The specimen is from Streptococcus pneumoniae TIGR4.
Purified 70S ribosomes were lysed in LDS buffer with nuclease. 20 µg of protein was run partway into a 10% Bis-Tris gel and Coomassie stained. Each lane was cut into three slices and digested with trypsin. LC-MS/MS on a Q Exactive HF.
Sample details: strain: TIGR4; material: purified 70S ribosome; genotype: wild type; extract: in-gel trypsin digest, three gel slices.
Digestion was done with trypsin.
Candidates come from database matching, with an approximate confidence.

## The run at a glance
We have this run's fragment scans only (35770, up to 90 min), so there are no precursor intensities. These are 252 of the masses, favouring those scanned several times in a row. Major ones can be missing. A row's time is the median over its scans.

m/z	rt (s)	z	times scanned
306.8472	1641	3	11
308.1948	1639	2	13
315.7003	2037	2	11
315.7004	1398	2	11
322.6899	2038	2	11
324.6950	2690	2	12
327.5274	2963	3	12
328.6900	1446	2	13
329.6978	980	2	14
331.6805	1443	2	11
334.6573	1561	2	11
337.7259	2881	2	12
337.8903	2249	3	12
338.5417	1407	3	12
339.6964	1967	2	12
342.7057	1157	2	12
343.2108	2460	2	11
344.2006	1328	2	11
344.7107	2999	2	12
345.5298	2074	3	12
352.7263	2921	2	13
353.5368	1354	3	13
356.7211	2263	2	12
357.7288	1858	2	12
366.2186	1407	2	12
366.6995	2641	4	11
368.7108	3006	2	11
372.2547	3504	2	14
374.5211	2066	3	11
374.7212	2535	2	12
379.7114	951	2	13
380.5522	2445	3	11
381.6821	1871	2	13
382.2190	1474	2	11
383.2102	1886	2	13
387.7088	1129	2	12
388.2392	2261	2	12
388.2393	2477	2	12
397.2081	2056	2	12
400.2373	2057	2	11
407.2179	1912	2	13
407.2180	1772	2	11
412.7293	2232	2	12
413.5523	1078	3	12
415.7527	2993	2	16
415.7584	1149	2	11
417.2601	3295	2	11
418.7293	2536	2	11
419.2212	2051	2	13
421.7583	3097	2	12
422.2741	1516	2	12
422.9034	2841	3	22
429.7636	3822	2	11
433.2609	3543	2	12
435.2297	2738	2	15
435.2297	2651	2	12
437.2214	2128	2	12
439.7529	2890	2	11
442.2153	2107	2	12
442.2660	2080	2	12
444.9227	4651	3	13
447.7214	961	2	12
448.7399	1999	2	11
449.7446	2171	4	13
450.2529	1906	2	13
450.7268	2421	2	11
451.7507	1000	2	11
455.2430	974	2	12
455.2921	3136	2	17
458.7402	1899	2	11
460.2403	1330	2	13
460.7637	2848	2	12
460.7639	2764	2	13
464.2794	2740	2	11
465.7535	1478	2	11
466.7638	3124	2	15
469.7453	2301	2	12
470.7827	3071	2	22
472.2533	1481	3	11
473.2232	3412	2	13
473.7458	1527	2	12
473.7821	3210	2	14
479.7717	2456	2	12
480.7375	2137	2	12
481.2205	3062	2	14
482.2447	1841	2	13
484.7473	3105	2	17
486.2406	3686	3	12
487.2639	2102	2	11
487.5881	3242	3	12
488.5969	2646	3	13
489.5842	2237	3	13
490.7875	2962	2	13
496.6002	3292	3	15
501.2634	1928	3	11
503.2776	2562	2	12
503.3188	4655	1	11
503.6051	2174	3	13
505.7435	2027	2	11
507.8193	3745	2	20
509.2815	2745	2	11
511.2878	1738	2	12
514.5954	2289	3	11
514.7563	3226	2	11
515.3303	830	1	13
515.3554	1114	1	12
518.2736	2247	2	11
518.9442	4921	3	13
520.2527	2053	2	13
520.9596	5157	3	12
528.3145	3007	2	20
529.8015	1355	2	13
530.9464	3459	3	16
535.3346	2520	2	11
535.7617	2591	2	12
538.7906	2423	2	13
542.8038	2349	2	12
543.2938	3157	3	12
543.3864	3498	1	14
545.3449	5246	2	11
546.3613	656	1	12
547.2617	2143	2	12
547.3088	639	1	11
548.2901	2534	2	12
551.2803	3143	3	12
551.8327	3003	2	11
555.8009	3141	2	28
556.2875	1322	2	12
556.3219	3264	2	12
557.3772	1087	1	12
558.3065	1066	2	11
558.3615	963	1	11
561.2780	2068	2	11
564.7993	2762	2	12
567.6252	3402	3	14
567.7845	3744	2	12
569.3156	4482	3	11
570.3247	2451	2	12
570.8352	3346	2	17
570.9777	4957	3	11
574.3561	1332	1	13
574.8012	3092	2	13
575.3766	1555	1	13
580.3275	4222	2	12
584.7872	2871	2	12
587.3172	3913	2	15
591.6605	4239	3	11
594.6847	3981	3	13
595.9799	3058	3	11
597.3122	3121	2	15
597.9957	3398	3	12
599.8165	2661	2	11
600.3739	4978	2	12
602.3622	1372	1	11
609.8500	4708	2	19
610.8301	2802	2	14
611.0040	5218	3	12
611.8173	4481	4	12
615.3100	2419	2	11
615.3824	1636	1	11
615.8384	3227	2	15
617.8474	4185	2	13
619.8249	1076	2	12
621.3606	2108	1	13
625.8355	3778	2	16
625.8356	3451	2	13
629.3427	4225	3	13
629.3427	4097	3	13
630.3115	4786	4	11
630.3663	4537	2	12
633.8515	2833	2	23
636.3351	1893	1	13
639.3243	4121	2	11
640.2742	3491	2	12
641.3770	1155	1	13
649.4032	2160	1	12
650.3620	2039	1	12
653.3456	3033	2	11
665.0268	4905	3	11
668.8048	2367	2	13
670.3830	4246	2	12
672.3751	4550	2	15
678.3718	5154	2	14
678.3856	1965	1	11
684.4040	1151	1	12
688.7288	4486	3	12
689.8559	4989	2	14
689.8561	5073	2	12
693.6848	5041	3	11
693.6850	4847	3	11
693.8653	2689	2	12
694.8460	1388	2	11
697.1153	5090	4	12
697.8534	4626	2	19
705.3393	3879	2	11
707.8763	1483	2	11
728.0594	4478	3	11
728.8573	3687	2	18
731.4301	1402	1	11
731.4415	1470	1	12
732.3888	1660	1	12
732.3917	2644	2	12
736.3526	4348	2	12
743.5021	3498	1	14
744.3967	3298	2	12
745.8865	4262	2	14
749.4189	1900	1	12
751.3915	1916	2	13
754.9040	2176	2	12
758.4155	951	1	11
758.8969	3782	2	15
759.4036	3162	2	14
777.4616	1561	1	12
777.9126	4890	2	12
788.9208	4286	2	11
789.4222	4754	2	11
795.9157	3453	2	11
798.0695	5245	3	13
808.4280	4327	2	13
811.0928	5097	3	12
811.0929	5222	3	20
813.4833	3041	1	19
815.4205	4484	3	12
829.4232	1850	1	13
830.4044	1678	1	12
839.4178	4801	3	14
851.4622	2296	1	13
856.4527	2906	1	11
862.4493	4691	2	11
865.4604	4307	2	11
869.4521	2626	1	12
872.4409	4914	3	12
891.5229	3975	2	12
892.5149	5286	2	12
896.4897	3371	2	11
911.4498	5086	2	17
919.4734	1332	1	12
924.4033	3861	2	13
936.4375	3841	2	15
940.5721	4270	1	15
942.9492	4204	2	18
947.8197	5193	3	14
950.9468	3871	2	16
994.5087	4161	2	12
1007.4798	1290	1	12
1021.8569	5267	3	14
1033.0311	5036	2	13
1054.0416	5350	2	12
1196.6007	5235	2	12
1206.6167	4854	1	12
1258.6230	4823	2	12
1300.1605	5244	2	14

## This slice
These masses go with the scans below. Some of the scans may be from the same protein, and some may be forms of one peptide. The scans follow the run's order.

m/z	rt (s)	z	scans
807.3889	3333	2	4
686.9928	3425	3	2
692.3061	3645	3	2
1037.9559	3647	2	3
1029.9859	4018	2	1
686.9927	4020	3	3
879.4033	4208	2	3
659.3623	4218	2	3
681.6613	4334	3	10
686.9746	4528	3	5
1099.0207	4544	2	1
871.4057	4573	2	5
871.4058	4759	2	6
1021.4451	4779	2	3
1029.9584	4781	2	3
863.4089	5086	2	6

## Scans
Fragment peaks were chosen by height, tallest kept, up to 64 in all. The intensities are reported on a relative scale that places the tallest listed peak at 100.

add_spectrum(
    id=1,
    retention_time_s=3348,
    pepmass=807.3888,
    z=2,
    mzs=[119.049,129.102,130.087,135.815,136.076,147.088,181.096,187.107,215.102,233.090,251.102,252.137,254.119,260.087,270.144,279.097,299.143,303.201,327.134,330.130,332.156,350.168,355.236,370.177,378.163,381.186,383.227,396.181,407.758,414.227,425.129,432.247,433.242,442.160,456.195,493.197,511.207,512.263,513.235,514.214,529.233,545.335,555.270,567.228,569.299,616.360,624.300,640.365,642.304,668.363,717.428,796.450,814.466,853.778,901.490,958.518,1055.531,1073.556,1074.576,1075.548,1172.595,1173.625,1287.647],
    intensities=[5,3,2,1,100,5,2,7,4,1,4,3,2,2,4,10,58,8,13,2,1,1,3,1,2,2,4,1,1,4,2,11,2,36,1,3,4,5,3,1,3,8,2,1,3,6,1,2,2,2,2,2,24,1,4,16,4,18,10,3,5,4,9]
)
Interpreted peaks: [(129.102, "y(1)-H2O"), (130.087, "y(1)-NH3"), (136.076, "Imm-Y"), (187.107, "internal DV-CO"), (215.102, "internal DV"), (251.102, "internal YD-CO"), (260.087, "internal DGS"), (270.144, "internal PTA"), (279.097, "internal YD"), (299.143, "a(2)"), (303.201, "y(3)"), (327.134, "b(2)"), (330.130, "internal DVD"), (378.163, "internal YDV"), (383.227, "internal PTAI"), (414.227, "y(4)-H2O"), (432.247, "y(4)"), (442.160, "b(3)"), (545.335, "y(5)"), (616.360, "y(6)"), (717.428, "y(7)"), (796.450, "y(8)-H2O"), (814.466, "y(8)"), (901.490, "y(9)"), (958.518, "y(10)"), (1055.531, "y(11)-H2O"), (1073.556, "y(11)"), (1172.595, "y(12)"), (1287.647, "y(13)")]
Sequence: YYDVDGSPTAIEGVK
Match confidence: 0.99
Protein: alpha-galactosidase (agaN, A0A0U0PRI9)

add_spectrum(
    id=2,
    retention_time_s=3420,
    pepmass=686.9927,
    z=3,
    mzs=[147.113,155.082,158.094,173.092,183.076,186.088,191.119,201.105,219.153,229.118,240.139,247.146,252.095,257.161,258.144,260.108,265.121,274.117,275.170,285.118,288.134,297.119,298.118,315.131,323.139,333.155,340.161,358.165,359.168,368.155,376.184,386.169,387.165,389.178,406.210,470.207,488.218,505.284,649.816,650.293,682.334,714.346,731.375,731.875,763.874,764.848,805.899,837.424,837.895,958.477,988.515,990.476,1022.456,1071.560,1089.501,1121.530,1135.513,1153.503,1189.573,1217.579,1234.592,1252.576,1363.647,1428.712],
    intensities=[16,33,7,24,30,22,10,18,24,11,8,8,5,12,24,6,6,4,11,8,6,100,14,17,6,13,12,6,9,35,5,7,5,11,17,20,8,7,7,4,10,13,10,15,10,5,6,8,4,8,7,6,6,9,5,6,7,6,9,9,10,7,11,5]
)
Interpreted peaks: [(147.113, "y(1)"), (158.094, "internal AN-CO"), (173.092, "a(2)"), (183.076, "b(2)-H2O"), (186.088, "internal AN"), (229.118, "internal VE"), (247.146, "internal FV"), (257.161, "y(2)-H2O"), (258.144, "y(2)-NH3"), (260.108, "internal MQ"), (275.170, "y(2)"), (297.119, "b(3)-H2O"), (315.131, "b(3)"), (333.155, "internal NAF"), (368.155, "b(4)-H2O"), (386.169, "b(4)"), (389.178, "y(3)-NH3"), (406.210, "y(3)"), (488.218, "internal EVMQ"), (505.284, "y(4)"), (649.816, "y(10)++"), (682.334, "y(11)-CH4SO++"), (714.346, "y(11)++"), (731.375, "y(6)"), (731.875, "y(12)-CH4SO++"), (763.874, "y(12)++"), (988.515, "y(8)"), (1071.560, "y(9)-CH4SO")]
Sequence: EANAFVEYM(+15.99)TRPEVMQK
Match confidence: 0.99
Protein: alpha-galactosidase (agaN, A0A0U0PRI9)

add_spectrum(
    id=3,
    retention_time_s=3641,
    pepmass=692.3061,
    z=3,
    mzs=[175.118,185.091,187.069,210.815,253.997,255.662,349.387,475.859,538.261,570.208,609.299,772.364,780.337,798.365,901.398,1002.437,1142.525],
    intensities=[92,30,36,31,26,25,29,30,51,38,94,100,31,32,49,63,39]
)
Interpreted peaks: [(175.118, "y(1)"), (185.091, "internal SP"), (187.069, "internal GE"), (538.261, "y(4)"), (570.208, "b(6)-H2O"), (609.299, "y(5)"), (772.364, "y(6)"), (780.337, "b(8)-H2O"), (798.365, "b(8)"), (901.398, "y(7)"), (1002.437, "y(8)")]
Sequence: QAGEDSPLAGM(+15.99)TEYAFTDR
Match confidence: 0.90
Protein: alpha-galactosidase (agaN, A0A0U0PRI9)

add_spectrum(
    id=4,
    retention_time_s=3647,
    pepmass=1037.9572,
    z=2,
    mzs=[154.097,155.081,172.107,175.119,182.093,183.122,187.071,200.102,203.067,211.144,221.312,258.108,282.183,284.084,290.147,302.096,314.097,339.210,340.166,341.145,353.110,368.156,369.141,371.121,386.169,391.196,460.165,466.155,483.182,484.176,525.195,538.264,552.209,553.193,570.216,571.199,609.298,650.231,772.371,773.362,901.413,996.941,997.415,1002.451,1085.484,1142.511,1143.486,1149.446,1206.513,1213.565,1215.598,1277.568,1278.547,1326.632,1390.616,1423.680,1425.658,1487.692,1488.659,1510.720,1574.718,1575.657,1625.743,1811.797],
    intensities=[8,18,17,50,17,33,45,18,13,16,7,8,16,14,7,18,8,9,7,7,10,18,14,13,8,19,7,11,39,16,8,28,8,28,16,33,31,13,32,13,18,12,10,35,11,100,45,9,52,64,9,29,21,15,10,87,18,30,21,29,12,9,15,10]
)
Same neutral mass as scan 3, in a different charge state and at about the same time. Recurring here: that scan's y(1), y(4), y(5), y(6), y(7) and y(8).
Interpreted peaks: [(172.107, "a(2)"), (175.119, "y(1)"), (182.093, "b(2)-H2O"), (187.071, "internal GE"), (200.102, "b(2)"), (203.067, "internal DS"), (211.144, "internal PL"), (258.108, "internal AGE"), (282.183, "internal PLA"), (290.147, "y(2)"), (368.156, "b(4)-H2O"), (369.141, "b(4)-NH3"), (386.169, "b(4)"), (391.196, "y(3)"), (483.182, "b(5)-H2O"), (484.176, "b(5)-NH3"), (538.264, "y(4)"), (570.216, "b(6)-H2O"), (571.199, "b(6)-NH3"), (609.298, "y(5)"), (772.371, "y(6)"), (901.413, "y(7)"), (1002.451, "y(8)"), (1142.511, "y(10)-CH4SO"), (1206.513, "y(10)"), (1277.568, "y(11)"), (1326.632, "y(12)-CH4SO"), (1390.616, "y(12)"), (1423.680, "y(13)-CH4SO"), (1487.692, "y(13)"), (1510.720, "y(14)-CH4SO"), (1574.718, "y(14)"), (1625.743, "y(15)-CH4SO")]
Sequence: QAGEDSPLAGM(+15.99)TEYAFTDR
Match confidence: 0.99
Protein: alpha-galactosidase (agaN, A0A0U0PRI9)

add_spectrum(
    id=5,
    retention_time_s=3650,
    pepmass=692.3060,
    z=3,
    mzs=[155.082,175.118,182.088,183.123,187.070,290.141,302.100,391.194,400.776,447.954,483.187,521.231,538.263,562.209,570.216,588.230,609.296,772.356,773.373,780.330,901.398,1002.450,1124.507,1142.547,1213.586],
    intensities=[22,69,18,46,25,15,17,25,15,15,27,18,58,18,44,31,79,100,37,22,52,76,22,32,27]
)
Same precursor as scan 3 and at about the same time. Recurring here: that scan's y(1), y(4), y(5), y(6), y(7) and y(8).
Interpreted peaks: [(175.118, "y(1)"), (187.070, "internal GE"), (290.141, "y(2)"), (391.194, "y(3)"), (483.187, "b(5)-H2O"), (521.231, "y(4)-NH3"), (538.263, "y(4)"), (570.216, "b(6)-H2O"), (588.230, "b(6)"), (609.296, "y(5)"), (772.356, "y(6)"), (901.398, "y(7)"), (1002.450, "y(8)")]
Sequence: QAGEDSPLAGM(+15.99)TEYAFTDR
Match confidence: 0.99
Protein: alpha-galactosidase (agaN, A0A0U0PRI9)

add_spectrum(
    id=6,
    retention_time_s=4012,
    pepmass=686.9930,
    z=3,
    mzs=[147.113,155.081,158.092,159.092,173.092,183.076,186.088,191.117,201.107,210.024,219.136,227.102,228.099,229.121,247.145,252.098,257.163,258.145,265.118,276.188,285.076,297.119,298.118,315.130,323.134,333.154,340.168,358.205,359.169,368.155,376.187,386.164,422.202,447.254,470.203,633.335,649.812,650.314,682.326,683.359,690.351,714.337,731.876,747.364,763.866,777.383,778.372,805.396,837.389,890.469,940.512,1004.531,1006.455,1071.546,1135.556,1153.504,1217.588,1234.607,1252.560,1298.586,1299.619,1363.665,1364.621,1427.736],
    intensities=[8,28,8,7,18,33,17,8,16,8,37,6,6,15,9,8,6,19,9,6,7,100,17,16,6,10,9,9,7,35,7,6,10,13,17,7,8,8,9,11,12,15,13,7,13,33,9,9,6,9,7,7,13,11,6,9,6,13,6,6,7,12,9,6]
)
The same precursor as scan 2, but 10 min later. A modification may sit on another residue here, which would move the fragments between the two sites. Shared peaks include that scan's b(3), b(4), y(1), y(10)++, y(11)++ and y(12)++.
Interpreted peaks: [(147.113, "y(1)"), (173.092, "a(2)"), (183.076, "b(2)-H2O"), (258.145, "y(2)-NH3"), (297.119, "b(3)-H2O"), (315.130, "b(3)"), (333.154, "internal NAF"), (358.205, "y(3)-CH4SO"), (368.155, "b(4)-H2O"), (376.187, "internal FVE"), (386.164, "b(4)"), (422.202, "y(3)"), (649.812, "y(10)++"), (650.314, "y(5)"), (714.337, "y(11)++"), (747.364, "y(6)"), (763.866, "y(12)++"), (837.389, "y(13)++"), (940.512, "y(8)-CH4SO"), (1004.531, "y(8)"), (1135.556, "y(9)"), (1363.665, "y(11)-CH4SO")]
Sequence: EANAFVEYMTRPEVM(+15.99)QK
Match confidence: 0.99
Protein: alpha-galactosidase (agaN, A0A0U0PRI9)

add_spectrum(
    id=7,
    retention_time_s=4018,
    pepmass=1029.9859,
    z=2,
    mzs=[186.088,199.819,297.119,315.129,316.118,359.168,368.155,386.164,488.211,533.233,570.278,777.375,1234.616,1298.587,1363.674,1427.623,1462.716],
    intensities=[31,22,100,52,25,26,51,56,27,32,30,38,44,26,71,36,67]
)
Interpreted peaks: [(297.119, "b(3)-H2O"), (315.129, "b(3)"), (368.155, "b(4)-H2O"), (386.164, "b(4)"), (533.233, "b(5)"), (1363.674, "y(11)-CH4SO")]
Sequence: EANAFVEYM(+15.99)TRPEVMQK
Match confidence: 0.35
Not ruled out: EANAFVEYMTRPEVM(+15.99)QK (0.25)
Protein: alpha-galactosidase (agaN, A0A0U0PRI9), if the peptide is right

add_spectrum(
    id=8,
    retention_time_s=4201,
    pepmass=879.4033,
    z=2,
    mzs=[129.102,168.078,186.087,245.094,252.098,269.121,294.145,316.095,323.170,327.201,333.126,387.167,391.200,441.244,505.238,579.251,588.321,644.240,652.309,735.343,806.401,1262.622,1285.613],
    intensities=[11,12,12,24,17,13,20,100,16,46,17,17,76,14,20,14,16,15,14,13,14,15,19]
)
Interpreted peaks: [(129.102, "y(1)-H2O"), (168.078, "b(2)-H2O"), (186.087, "b(2)"), (245.094, "internal PM(+15.99)"), (269.121, "b(3)-CH4SO"), (294.145, "y(2)"), (316.095, "b(3)-NH3"), (327.201, "y(3)-CH4SO"), (333.126, "b(3)"), (391.200, "y(3)"), (441.244, "y(4)-CH4SO"), (505.238, "y(4)"), (644.240, "b(6)-NH3"), (652.309, "y(5)")]
Sequence: QGM(+15.99)VNDLNAFFNPM(+15.99)K
Match confidence: 0.90
Protein: alpha-galactosidase (agaN, A0A0U0PRI9)

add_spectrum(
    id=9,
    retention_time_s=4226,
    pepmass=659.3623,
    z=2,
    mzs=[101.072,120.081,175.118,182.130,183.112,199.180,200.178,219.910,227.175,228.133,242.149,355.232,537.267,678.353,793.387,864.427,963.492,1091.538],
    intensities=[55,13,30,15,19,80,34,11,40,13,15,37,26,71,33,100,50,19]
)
Interpreted peaks: [(101.072, "Imm-Q"), (120.081, "Imm-F"), (175.118, "y(1)"), (199.180, "a(2)"), (227.175, "b(2)"), (228.133, "internal QV"), (242.149, "internal LQ"), (355.232, "b(3)"), (537.267, "y(9)-H2O++"), (678.353, "y(5)"), (793.387, "y(6)"), (864.427, "y(7)"), (963.492, "y(8)"), (1091.538, "y(9)")]
Sequence: LLQVADFNIER
Match confidence: 0.99
Protein: ATP-dependent Clp protease ATP-binding subunit ClpX (clpX, P63791)

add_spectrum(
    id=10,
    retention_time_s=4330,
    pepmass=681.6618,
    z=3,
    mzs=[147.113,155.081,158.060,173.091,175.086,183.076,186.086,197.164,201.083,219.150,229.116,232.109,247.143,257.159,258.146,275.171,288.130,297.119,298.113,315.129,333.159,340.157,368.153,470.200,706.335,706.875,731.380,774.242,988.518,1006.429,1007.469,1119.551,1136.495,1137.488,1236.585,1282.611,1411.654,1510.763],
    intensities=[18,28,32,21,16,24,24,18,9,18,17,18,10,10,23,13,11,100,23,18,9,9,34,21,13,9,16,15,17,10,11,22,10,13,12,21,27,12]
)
Compared with scan 2, the neutral mass is about 15.99 Da lighter. Recurring here: scan 2's b(3), y(1), y(2), y(6) and y(8). Shifted by that mass, divided by the ion's charge: that scan's y(11)++ to 706.335.
Interpreted peaks: [(147.113, "y(1)"), (173.091, "a(2)"), (183.076, "b(2)-H2O"), (186.086, "internal AN"), (201.083, "b(2)"), (219.150, "internal FV-CO"), (229.116, "internal VE"), (247.143, "internal FV"), (257.159, "y(2)-H2O"), (258.146, "y(2)-NH3"), (275.171, "y(2)"), (297.119, "b(3)-H2O"), (315.129, "b(3)"), (368.153, "b(4)-H2O"), (706.335, "y(11)++"), (731.380, "y(6)"), (988.518, "y(8)"), (1119.551, "y(9)"), (1282.611, "y(10)"), (1411.654, "y(11)"), (1510.763, "y(12)")]
Sequence: EANAFVEYMTRPEVMQK
Match confidence: 0.99
Protein: alpha-galactosidase (agaN, A0A0U0PRI9)

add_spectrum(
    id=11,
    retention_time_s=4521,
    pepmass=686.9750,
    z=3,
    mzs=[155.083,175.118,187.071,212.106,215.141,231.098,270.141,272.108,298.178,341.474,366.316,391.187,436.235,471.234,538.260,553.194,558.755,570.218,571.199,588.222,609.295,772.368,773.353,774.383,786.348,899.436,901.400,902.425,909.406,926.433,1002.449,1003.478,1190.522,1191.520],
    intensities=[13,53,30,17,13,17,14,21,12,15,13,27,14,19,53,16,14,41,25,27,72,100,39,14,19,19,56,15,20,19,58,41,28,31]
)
Compared with scan 5, this peptide measures about 15.99 Da lighter. Recurring here: that scan's b(6), y(1), y(3), y(4), y(5), y(6), y(7) and y(8).
Interpreted peaks: [(175.118, "y(1)"), (187.071, "internal GE"), (231.098, "internal TE"), (391.187, "y(3)"), (538.260, "y(4)"), (570.218, "b(6)-H2O"), (571.199, "b(6)-NH3"), (588.222, "b(6)"), (609.295, "y(5)"), (772.368, "y(6)"), (901.400, "y(7)"), (909.406, "b(10)-NH3"), (926.433, "b(10)"), (1002.449, "y(8)"), (1190.522, "y(10)"), (1191.520, "y(10) iso1")]
Sequence: QAGEDSPLAGMTEYAFTDR
Match confidence: 0.99
Protein: alpha-galactosidase (agaN, A0A0U0PRI9)

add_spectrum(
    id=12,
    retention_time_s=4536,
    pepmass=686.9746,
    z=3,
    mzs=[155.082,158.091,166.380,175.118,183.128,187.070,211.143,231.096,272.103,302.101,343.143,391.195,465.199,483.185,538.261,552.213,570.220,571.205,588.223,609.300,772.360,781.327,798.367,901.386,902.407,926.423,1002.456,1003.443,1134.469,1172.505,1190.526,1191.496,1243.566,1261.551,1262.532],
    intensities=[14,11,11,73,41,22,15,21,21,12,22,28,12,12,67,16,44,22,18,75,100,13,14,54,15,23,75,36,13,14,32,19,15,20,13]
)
Same precursor as scan 11 and at about the same time. Shared peaks include scan 11's b(10), y(1), y(3), y(4), y(5), y(6), y(8) and y(10).
Interpreted peaks: [(158.091, "y(1)-NH3"), (175.118, "y(1)"), (187.070, "internal GE"), (211.143, "internal PL"), (231.096, "internal TE"), (302.101, "internal GED"), (391.195, "y(3)"), (465.199, "internal TEYA"), (483.185, "b(5)-H2O"), (538.261, "y(4)"), (570.220, "b(6)-H2O"), (571.205, "b(6)-NH3"), (588.223, "b(6)"), (609.300, "y(5)"), (772.360, "y(6)"), (781.327, "b(8)-NH3"), (798.367, "b(8)"), (926.423, "b(10)"), (1002.456, "y(8)"), (1172.505, "y(10)-H2O"), (1190.526, "y(10)"), (1261.551, "y(11)")]
Sequence: QAGEDSPLAGMTEYAFTDR
Match confidence: 0.99
Protein: alpha-galactosidase (agaN, A0A0U0PRI9)

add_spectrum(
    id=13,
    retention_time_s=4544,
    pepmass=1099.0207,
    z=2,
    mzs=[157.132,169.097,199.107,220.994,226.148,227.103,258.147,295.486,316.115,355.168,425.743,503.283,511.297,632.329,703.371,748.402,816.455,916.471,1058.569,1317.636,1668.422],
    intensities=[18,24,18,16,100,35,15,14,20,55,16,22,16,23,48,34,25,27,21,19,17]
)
Interpreted peaks: [(157.132, "a(2)"), (258.147, "y(2)-NH3"), (316.115, "internal AED"), (503.283, "y(4)"), (632.329, "y(5)"), (703.371, "y(6)"), (816.455, "y(7)"), (1058.569, "y(9)")]
Sequence: AIDENSSYMQEIIAEDIQK
Match confidence: 0.90
Protein: ATP-dependent Clp protease ATP-binding subunit ClpX (clpX, P63791)

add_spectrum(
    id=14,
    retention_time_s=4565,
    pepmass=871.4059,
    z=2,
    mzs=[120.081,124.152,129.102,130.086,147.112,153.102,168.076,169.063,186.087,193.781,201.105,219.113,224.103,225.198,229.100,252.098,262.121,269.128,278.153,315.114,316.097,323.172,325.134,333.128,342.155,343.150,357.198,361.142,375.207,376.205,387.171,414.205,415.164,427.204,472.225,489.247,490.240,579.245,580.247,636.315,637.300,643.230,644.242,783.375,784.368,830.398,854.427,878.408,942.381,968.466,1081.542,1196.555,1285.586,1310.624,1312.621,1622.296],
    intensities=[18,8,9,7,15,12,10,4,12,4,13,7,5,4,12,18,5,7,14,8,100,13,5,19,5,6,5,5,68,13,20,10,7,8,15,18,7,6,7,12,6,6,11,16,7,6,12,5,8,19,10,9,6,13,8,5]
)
Against scan 8, this peptide measures about 15.99 Da lighter. Recurring here: that scan's b(2) and b(3). Shifted by that mass: that scan's y(2) to 278.153, y(3) to 375.207, y(4) to 489.247, y(5) to 636.315.
Interpreted peaks: [(120.081, "Imm-F"), (129.102, "y(1)-H2O"), (130.086, "y(1)-NH3"), (147.112, "y(1)"), (168.076, "b(2)-H2O"), (169.063, "b(2)-NH3"), (186.087, "b(2)"), (201.105, "internal PM-CO"), (219.113, "internal AF"), (229.100, "internal PM"), (262.121, "internal FN"), (278.153, "y(2)"), (315.114, "b(3)-H2O"), (316.097, "b(3)-NH3"), (333.128, "b(3)"), (357.198, "y(3)-H2O"), (375.207, "y(3)"), (415.164, "b(4)-NH3"), (472.225, "y(4)-NH3"), (489.247, "y(4)"), (636.315, "y(5)"), (644.242, "b(6)-NH3"), (783.375, "y(6)"), (854.427, "y(7)"), (942.381, "b(9)-NH3"), (968.466, "y(8)"), (1081.542, "y(9)"), (1196.555, "y(10)"), (1310.624, "y(11)")]
Sequence: QGM(+15.99)VNDLNAFFNPMK
Match confidence: 0.99
Protein: alpha-galactosidase (agaN, A0A0U0PRI9)

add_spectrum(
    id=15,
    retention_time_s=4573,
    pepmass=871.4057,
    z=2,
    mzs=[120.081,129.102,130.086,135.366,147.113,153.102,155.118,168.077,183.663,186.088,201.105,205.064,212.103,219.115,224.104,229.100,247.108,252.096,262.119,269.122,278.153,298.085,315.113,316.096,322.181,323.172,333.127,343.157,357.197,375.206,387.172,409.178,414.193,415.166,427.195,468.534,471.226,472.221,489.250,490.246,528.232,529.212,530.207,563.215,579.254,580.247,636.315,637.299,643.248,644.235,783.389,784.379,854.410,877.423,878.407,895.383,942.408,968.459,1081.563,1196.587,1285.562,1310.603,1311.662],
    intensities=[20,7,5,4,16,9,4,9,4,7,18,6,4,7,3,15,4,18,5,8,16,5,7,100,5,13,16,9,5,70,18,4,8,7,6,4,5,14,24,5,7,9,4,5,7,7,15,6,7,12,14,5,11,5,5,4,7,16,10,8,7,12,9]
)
The same precursor as scan 14 and at about the same time. Shared peaks include scan 14's y(3), y(4), y(5), y(6), y(7), y(8), y(9) and y(11).
Interpreted peaks: [(120.081, "Imm-F"), (129.102, "y(1)-H2O"), (130.086, "y(1)-NH3"), (147.113, "y(1)"), (168.077, "b(2)-H2O"), (186.088, "b(2)"), (201.105, "internal PM-CO"), (205.064, "internal GM(+15.99)"), (212.103, "internal NP"), (219.115, "internal AF"), (229.100, "internal PM"), (262.119, "internal FN"), (269.122, "b(3)-CH4SO"), (278.153, "y(2)"), (315.113, "b(3)-H2O"), (316.096, "b(3)-NH3"), (333.127, "b(3)"), (357.197, "y(3)-H2O"), (375.206, "y(3)"), (415.166, "b(4)-NH3"), (472.221, "y(4)-NH3"), (489.250, "y(4)"), (528.232, "b(5)-H2O"), (529.212, "b(5)-NH3"), (636.315, "y(5)"), (643.248, "b(6)-H2O"), (644.235, "b(6)-NH3"), (783.389, "y(6)"), (854.410, "y(7)"), (942.408, "b(9)-NH3"), (968.459, "y(8)"), (1081.563, "y(9)"), (1196.587, "y(10)"), (1310.603, "y(11)")]
Sequence: QGM(+15.99)VNDLNAFFNPMK
Match confidence: 0.99
Protein: alpha-galactosidase (agaN, A0A0U0PRI9)

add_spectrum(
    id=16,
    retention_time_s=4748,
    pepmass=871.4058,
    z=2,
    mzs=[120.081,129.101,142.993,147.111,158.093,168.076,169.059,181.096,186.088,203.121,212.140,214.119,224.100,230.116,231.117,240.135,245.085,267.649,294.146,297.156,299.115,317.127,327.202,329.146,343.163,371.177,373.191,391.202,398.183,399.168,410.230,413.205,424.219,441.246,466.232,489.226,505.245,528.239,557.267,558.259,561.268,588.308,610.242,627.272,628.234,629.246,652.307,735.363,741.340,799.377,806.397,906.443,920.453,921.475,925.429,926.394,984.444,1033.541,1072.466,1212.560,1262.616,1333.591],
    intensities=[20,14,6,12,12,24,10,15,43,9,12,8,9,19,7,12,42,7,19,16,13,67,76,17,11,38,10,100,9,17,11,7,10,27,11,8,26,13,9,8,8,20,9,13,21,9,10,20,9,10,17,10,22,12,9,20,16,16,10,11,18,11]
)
Against scan 8, the neutral mass is about 15.99 Da lighter. The peaks in common include that scan's b(2), y(2), y(3), y(4) and y(5). Moved by the same mass: that scan's b(3) to 317.127.
Interpreted peaks: [(120.081, "Imm-F"), (129.101, "y(1)-H2O"), (147.111, "y(1)"), (158.093, "a(2)"), (168.076, "b(2)-H2O"), (169.059, "b(2)-NH3"), (186.088, "b(2)"), (203.121, "internal MV-CO"), (214.119, "internal VN"), (231.117, "internal MV"), (294.146, "y(2)"), (299.115, "b(3)-H2O"), (317.127, "b(3)"), (327.202, "y(3)-CH4SO"), (329.146, "internal VND"), (373.191, "y(3)-H2O"), (391.202, "y(3)"), (398.183, "b(4)-H2O"), (399.168, "b(4)-NH3"), (441.246, "y(4)-CH4SO"), (505.245, "y(4)"), (588.308, "y(5)-CH4SO"), (628.234, "b(6)-NH3"), (652.307, "y(5)"), (799.377, "y(6)"), (920.453, "y(8)-CH4SO"), (925.429, "b(9)-H2O"), (926.394, "b(9)-NH3"), (984.444, "y(8)"), (1033.541, "y(9)-CH4SO"), (1072.466, "b(10)-H2O"), (1212.560, "y(10)"), (1262.616, "y(11)-CH4SO"), (1333.591, "b(12)-H2O")]
Sequence: QGMVNDLNAFFNPM(+15.99)K
Match confidence: 0.99
Protein: alpha-galactosidase (agaN, A0A0U0PRI9)

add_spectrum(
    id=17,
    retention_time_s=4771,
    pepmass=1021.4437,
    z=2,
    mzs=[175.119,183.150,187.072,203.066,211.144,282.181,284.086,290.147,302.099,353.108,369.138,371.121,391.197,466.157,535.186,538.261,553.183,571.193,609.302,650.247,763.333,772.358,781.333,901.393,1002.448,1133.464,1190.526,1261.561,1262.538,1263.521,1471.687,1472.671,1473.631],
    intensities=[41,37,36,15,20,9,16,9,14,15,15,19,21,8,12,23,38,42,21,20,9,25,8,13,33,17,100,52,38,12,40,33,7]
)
Compared with scan 12, the neutral mass is about 17.03 Da lighter. Shared peaks include scan 12's y(1), y(3), y(4), y(5), y(6), y(8), y(10) and y(11). Moved by the same mass: scan 12's b(6) to 571.193, b(8) to 781.333.
Interpreted peaks: [(175.119, "y(1)"), (183.150, "internal PL-CO"), (187.072, "internal GE"), (203.066, "internal DS"), (211.144, "internal PL"), (282.181, "internal PLA"), (284.086, "internal GED-H2O"), (290.147, "y(2)"), (302.099, "internal GED"), (369.138, "b(4)"), (391.197, "y(3)"), (466.157, "b(5)-H2O"), (538.261, "y(4)"), (553.183, "b(6)-H2O"), (571.193, "b(6)"), (609.302, "y(5)"), (650.247, "b(7)-H2O"), (763.333, "b(8)-H2O"), (772.358, "y(6)"), (781.333, "b(8)"), (901.393, "y(7)"), (1002.448, "y(8)"), (1190.526, "y(10)"), (1261.561, "y(11)"), (1471.687, "y(13)")]
Sequence: (-17.03)-QAGEDSPLAGMTEYAFTDR
Match confidence: 0.99
Protein: alpha-galactosidase (agaN, A0A0U0PRI9)

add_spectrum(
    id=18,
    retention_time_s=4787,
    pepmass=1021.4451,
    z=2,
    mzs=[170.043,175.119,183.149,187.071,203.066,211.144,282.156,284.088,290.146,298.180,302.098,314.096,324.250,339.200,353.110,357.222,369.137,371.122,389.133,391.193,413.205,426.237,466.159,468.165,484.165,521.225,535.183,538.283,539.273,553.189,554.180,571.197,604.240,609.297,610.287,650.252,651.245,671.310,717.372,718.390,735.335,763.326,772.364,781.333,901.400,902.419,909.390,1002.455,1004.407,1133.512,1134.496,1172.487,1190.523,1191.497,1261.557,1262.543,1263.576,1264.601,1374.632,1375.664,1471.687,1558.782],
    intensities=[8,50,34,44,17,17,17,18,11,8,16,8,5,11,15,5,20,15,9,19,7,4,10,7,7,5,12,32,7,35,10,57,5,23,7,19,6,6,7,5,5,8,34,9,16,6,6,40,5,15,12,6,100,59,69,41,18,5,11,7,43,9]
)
Same precursor as scan 17 and at about the same time. Recurring here: scan 17's y(3), y(5), y(6), y(7), y(8), y(10), y(11) and y(13).
Interpreted peaks: [(175.119, "y(1)"), (183.149, "internal PL-CO"), (187.071, "internal GE"), (203.066, "internal DS"), (211.144, "internal PL"), (284.088, "internal GED-H2O"), (290.146, "y(2)"), (302.098, "internal GED"), (339.200, "internal PLAG"), (369.137, "b(4)"), (389.133, "internal GEDS"), (391.193, "y(3)"), (413.205, "internal DSPL"), (466.159, "b(5)-H2O"), (484.165, "b(5)"), (521.225, "y(4)-NH3"), (553.189, "b(6)-H2O"), (554.180, "b(6)-NH3"), (571.197, "b(6)"), (609.297, "y(5)"), (650.252, "b(7)-H2O"), (763.326, "b(8)-H2O"), (772.364, "y(6)"), (781.333, "b(8)"), (901.400, "y(7)"), (909.390, "b(10)"), (1002.455, "y(8)"), (1133.512, "y(9)"), (1172.487, "y(10)-H2O"), (1190.523, "y(10)"), (1261.557, "y(11)"), (1374.632, "y(12)"), (1471.687, "y(13)")]
Sequence: (-17.03)-QAGEDSPLAGMTEYAFTDR
Match confidence: 0.99
Protein: alpha-galactosidase (agaN, A0A0U0PRI9)

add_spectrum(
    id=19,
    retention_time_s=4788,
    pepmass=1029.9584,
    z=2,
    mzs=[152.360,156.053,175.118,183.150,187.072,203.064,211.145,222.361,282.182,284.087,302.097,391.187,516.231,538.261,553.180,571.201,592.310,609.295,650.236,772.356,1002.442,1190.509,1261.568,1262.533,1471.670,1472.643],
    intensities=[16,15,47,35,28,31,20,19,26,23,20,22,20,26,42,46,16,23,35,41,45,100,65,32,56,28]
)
The same neutral mass as scan 12, in a different charge state, but 4 min later. Shared peaks include scan 12's y(1), y(3), y(4), y(5), y(6), y(8), y(10) and y(11).
Interpreted peaks: [(175.118, "y(1)"), (187.072, "internal GE"), (203.064, "internal DS"), (211.145, "internal PL"), (282.182, "internal PLA"), (284.087, "internal GED-H2O"), (302.097, "internal GED"), (391.187, "y(3)"), (538.261, "y(4)"), (571.201, "b(6)-NH3"), (609.295, "y(5)"), (772.356, "y(6)"), (1002.442, "y(8)"), (1190.509, "y(10)"), (1261.568, "y(11)"), (1471.670, "y(13)")]
Sequence: QAGEDSPLAGMTEYAFTDR
Match confidence: 0.99
Protein: alpha-galactosidase (agaN, A0A0U0PRI9)

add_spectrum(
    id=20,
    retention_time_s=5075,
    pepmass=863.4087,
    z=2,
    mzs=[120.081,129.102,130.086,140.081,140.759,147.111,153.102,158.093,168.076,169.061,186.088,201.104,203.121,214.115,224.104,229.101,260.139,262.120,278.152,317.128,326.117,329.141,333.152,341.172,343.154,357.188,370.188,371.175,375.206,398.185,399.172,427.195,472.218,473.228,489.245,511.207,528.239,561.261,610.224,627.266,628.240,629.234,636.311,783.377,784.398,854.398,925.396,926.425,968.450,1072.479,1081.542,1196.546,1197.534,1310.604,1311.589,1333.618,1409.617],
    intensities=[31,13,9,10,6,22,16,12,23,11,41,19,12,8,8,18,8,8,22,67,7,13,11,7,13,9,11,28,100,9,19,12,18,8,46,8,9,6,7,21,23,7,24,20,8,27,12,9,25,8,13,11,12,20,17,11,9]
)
Compared with scan 15, this peptide measures about 15.99 Da lighter. Shared peaks include that scan's y(2), y(3), y(4), y(5), y(6), y(8), y(9) and y(11). Moved by the same mass: that scan's b(3) to 317.128.
Interpreted peaks: [(120.081, "Imm-F"), (129.102, "y(1)-H2O"), (130.086, "y(1)-NH3"), (147.111, "y(1)"), (158.093, "a(2)"), (168.076, "b(2)-H2O"), (169.061, "b(2)-NH3"), (186.088, "b(2)"), (260.139, "y(2)-H2O"), (278.152, "y(2)"), (317.128, "b(3)"), (329.141, "internal VND"), (333.152, "internal NAF"), (375.206, "y(3)"), (398.185, "b(4)-H2O"), (399.172, "b(4)-NH3"), (472.218, "y(4)-NH3"), (489.245, "y(4)"), (628.240, "b(6)-NH3"), (636.311, "y(5)"), (783.377, "y(6)"), (854.398, "precursor-H2O++"), (925.396, "b(9)-H2O"), (968.450, "y(8)"), (1072.479, "b(10)-H2O"), (1081.542, "y(9)"), (1196.546, "y(10)"), (1310.604, "y(11)")]
Sequence: QGMVNDLNAFFNPMK
Match confidence: 0.99
Protein: alpha-galactosidase (agaN, A0A0U0PRI9)

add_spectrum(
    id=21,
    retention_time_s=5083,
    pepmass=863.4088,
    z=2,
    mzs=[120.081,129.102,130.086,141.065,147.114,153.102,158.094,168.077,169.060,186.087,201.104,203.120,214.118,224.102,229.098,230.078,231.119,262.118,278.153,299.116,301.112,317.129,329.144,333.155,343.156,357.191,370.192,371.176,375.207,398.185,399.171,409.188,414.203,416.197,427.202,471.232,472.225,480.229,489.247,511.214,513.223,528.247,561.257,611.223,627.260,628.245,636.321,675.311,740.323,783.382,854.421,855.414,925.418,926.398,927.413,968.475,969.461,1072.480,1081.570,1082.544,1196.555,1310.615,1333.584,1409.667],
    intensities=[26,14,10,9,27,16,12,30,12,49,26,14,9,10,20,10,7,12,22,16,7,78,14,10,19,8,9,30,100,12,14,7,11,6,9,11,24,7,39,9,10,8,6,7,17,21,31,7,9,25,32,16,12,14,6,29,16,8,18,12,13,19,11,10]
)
Same precursor as scan 20 and at about the same time. The peaks in common include that scan's y(1), y(2), y(3), y(4), y(5), y(6), y(10) and y(11).
Interpreted peaks: [(120.081, "Imm-F"), (129.102, "y(1)-H2O"), (130.086, "y(1)-NH3"), (147.114, "y(1)"), (158.094, "a(2)"), (168.077, "b(2)-H2O"), (169.060, "b(2)-NH3"), (186.087, "b(2)"), (214.118, "internal VN"), (230.078, "internal ND"), (262.118, "internal FN"), (278.153, "y(2)"), (299.116, "b(3)-H2O"), (317.129, "b(3)"), (329.144, "internal VND"), (333.155, "internal NAF"), (375.207, "y(3)"), (398.185, "b(4)-H2O"), (399.171, "b(4)-NH3"), (409.188, "internal FFN"), (416.197, "b(4)"), (472.225, "y(4)-NH3"), (489.247, "y(4)"), (513.223, "b(5)-NH3"), (627.260, "b(6)-H2O"), (628.245, "b(6)-NH3"), (636.321, "y(5)"), (783.382, "y(6)"), (854.421, "y(7)"), (925.418, "b(9)-H2O"), (926.398, "b(9)-NH3"), (968.475, "y(8)"), (1072.480, "b(10)-H2O"), (1081.570, "y(9)"), (1196.555, "y(10)"), (1310.615, "y(11)"), (1333.584, "b(12)-H2O"), (1409.667, "y(12)")]
Sequence: QGMVNDLNAFFNPMK
Match confidence: 0.99
Protein: alpha-galactosidase (agaN, A0A0U0PRI9)

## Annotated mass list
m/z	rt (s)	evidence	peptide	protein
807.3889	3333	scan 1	YYDVDGSPTAIEGVK	agaN
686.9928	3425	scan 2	EANAFVEYM(+15.99)TRPEVMQK	agaN
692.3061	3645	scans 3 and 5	QAGEDSPLAGM(+15.99)TEYAFTDR	agaN
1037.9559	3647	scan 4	QAGEDSPLAGM(+15.99)TEYAFTDR	agaN
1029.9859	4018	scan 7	EANAFVEYM(+15.99)TRPEVMQK (only a guess)	agaN, if the peptide is right
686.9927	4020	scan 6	EANAFVEYMTRPEVM(+15.99)QK	agaN
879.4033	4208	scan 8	QGM(+15.99)VNDLNAFFNPM(+15.99)K	agaN
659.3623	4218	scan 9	LLQVADFNIER	clpX
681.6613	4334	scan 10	EANAFVEYMTRPEVMQK	agaN
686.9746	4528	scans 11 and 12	QAGEDSPLAGMTEYAFTDR	agaN
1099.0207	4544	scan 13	AIDENSSYMQEIIAEDIQK	clpX
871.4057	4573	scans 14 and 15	QGM(+15.99)VNDLNAFFNPMK	agaN
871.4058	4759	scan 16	QGMVNDLNAFFNPM(+15.99)K	agaN
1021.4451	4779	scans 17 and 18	(-17.03)-QAGEDSPLAGMTEYAFTDR	agaN
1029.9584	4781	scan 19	QAGEDSPLAGMTEYAFTDR	agaN
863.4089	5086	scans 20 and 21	QGMVNDLNAFFNPMK	agaN

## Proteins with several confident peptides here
- Scans 1, 2, 3, 4, 5, 6, 8, 10, 11, 12, 14, 15, 16, 17, 18, 19, 20 and 21: 4 peptides of alpha-galactosidase (agaN, A0A0U0PRI9). These scans cover residues 849-899 and 928-942 of its 946 residues. Scan 7 may belong here too.
- Scans 9 and 13: 2 peptides of ATP-dependent Clp protease ATP-binding subunit ClpX (clpX, P63791). These scans cover residues 165-175 and 275-293 of its 410 residues.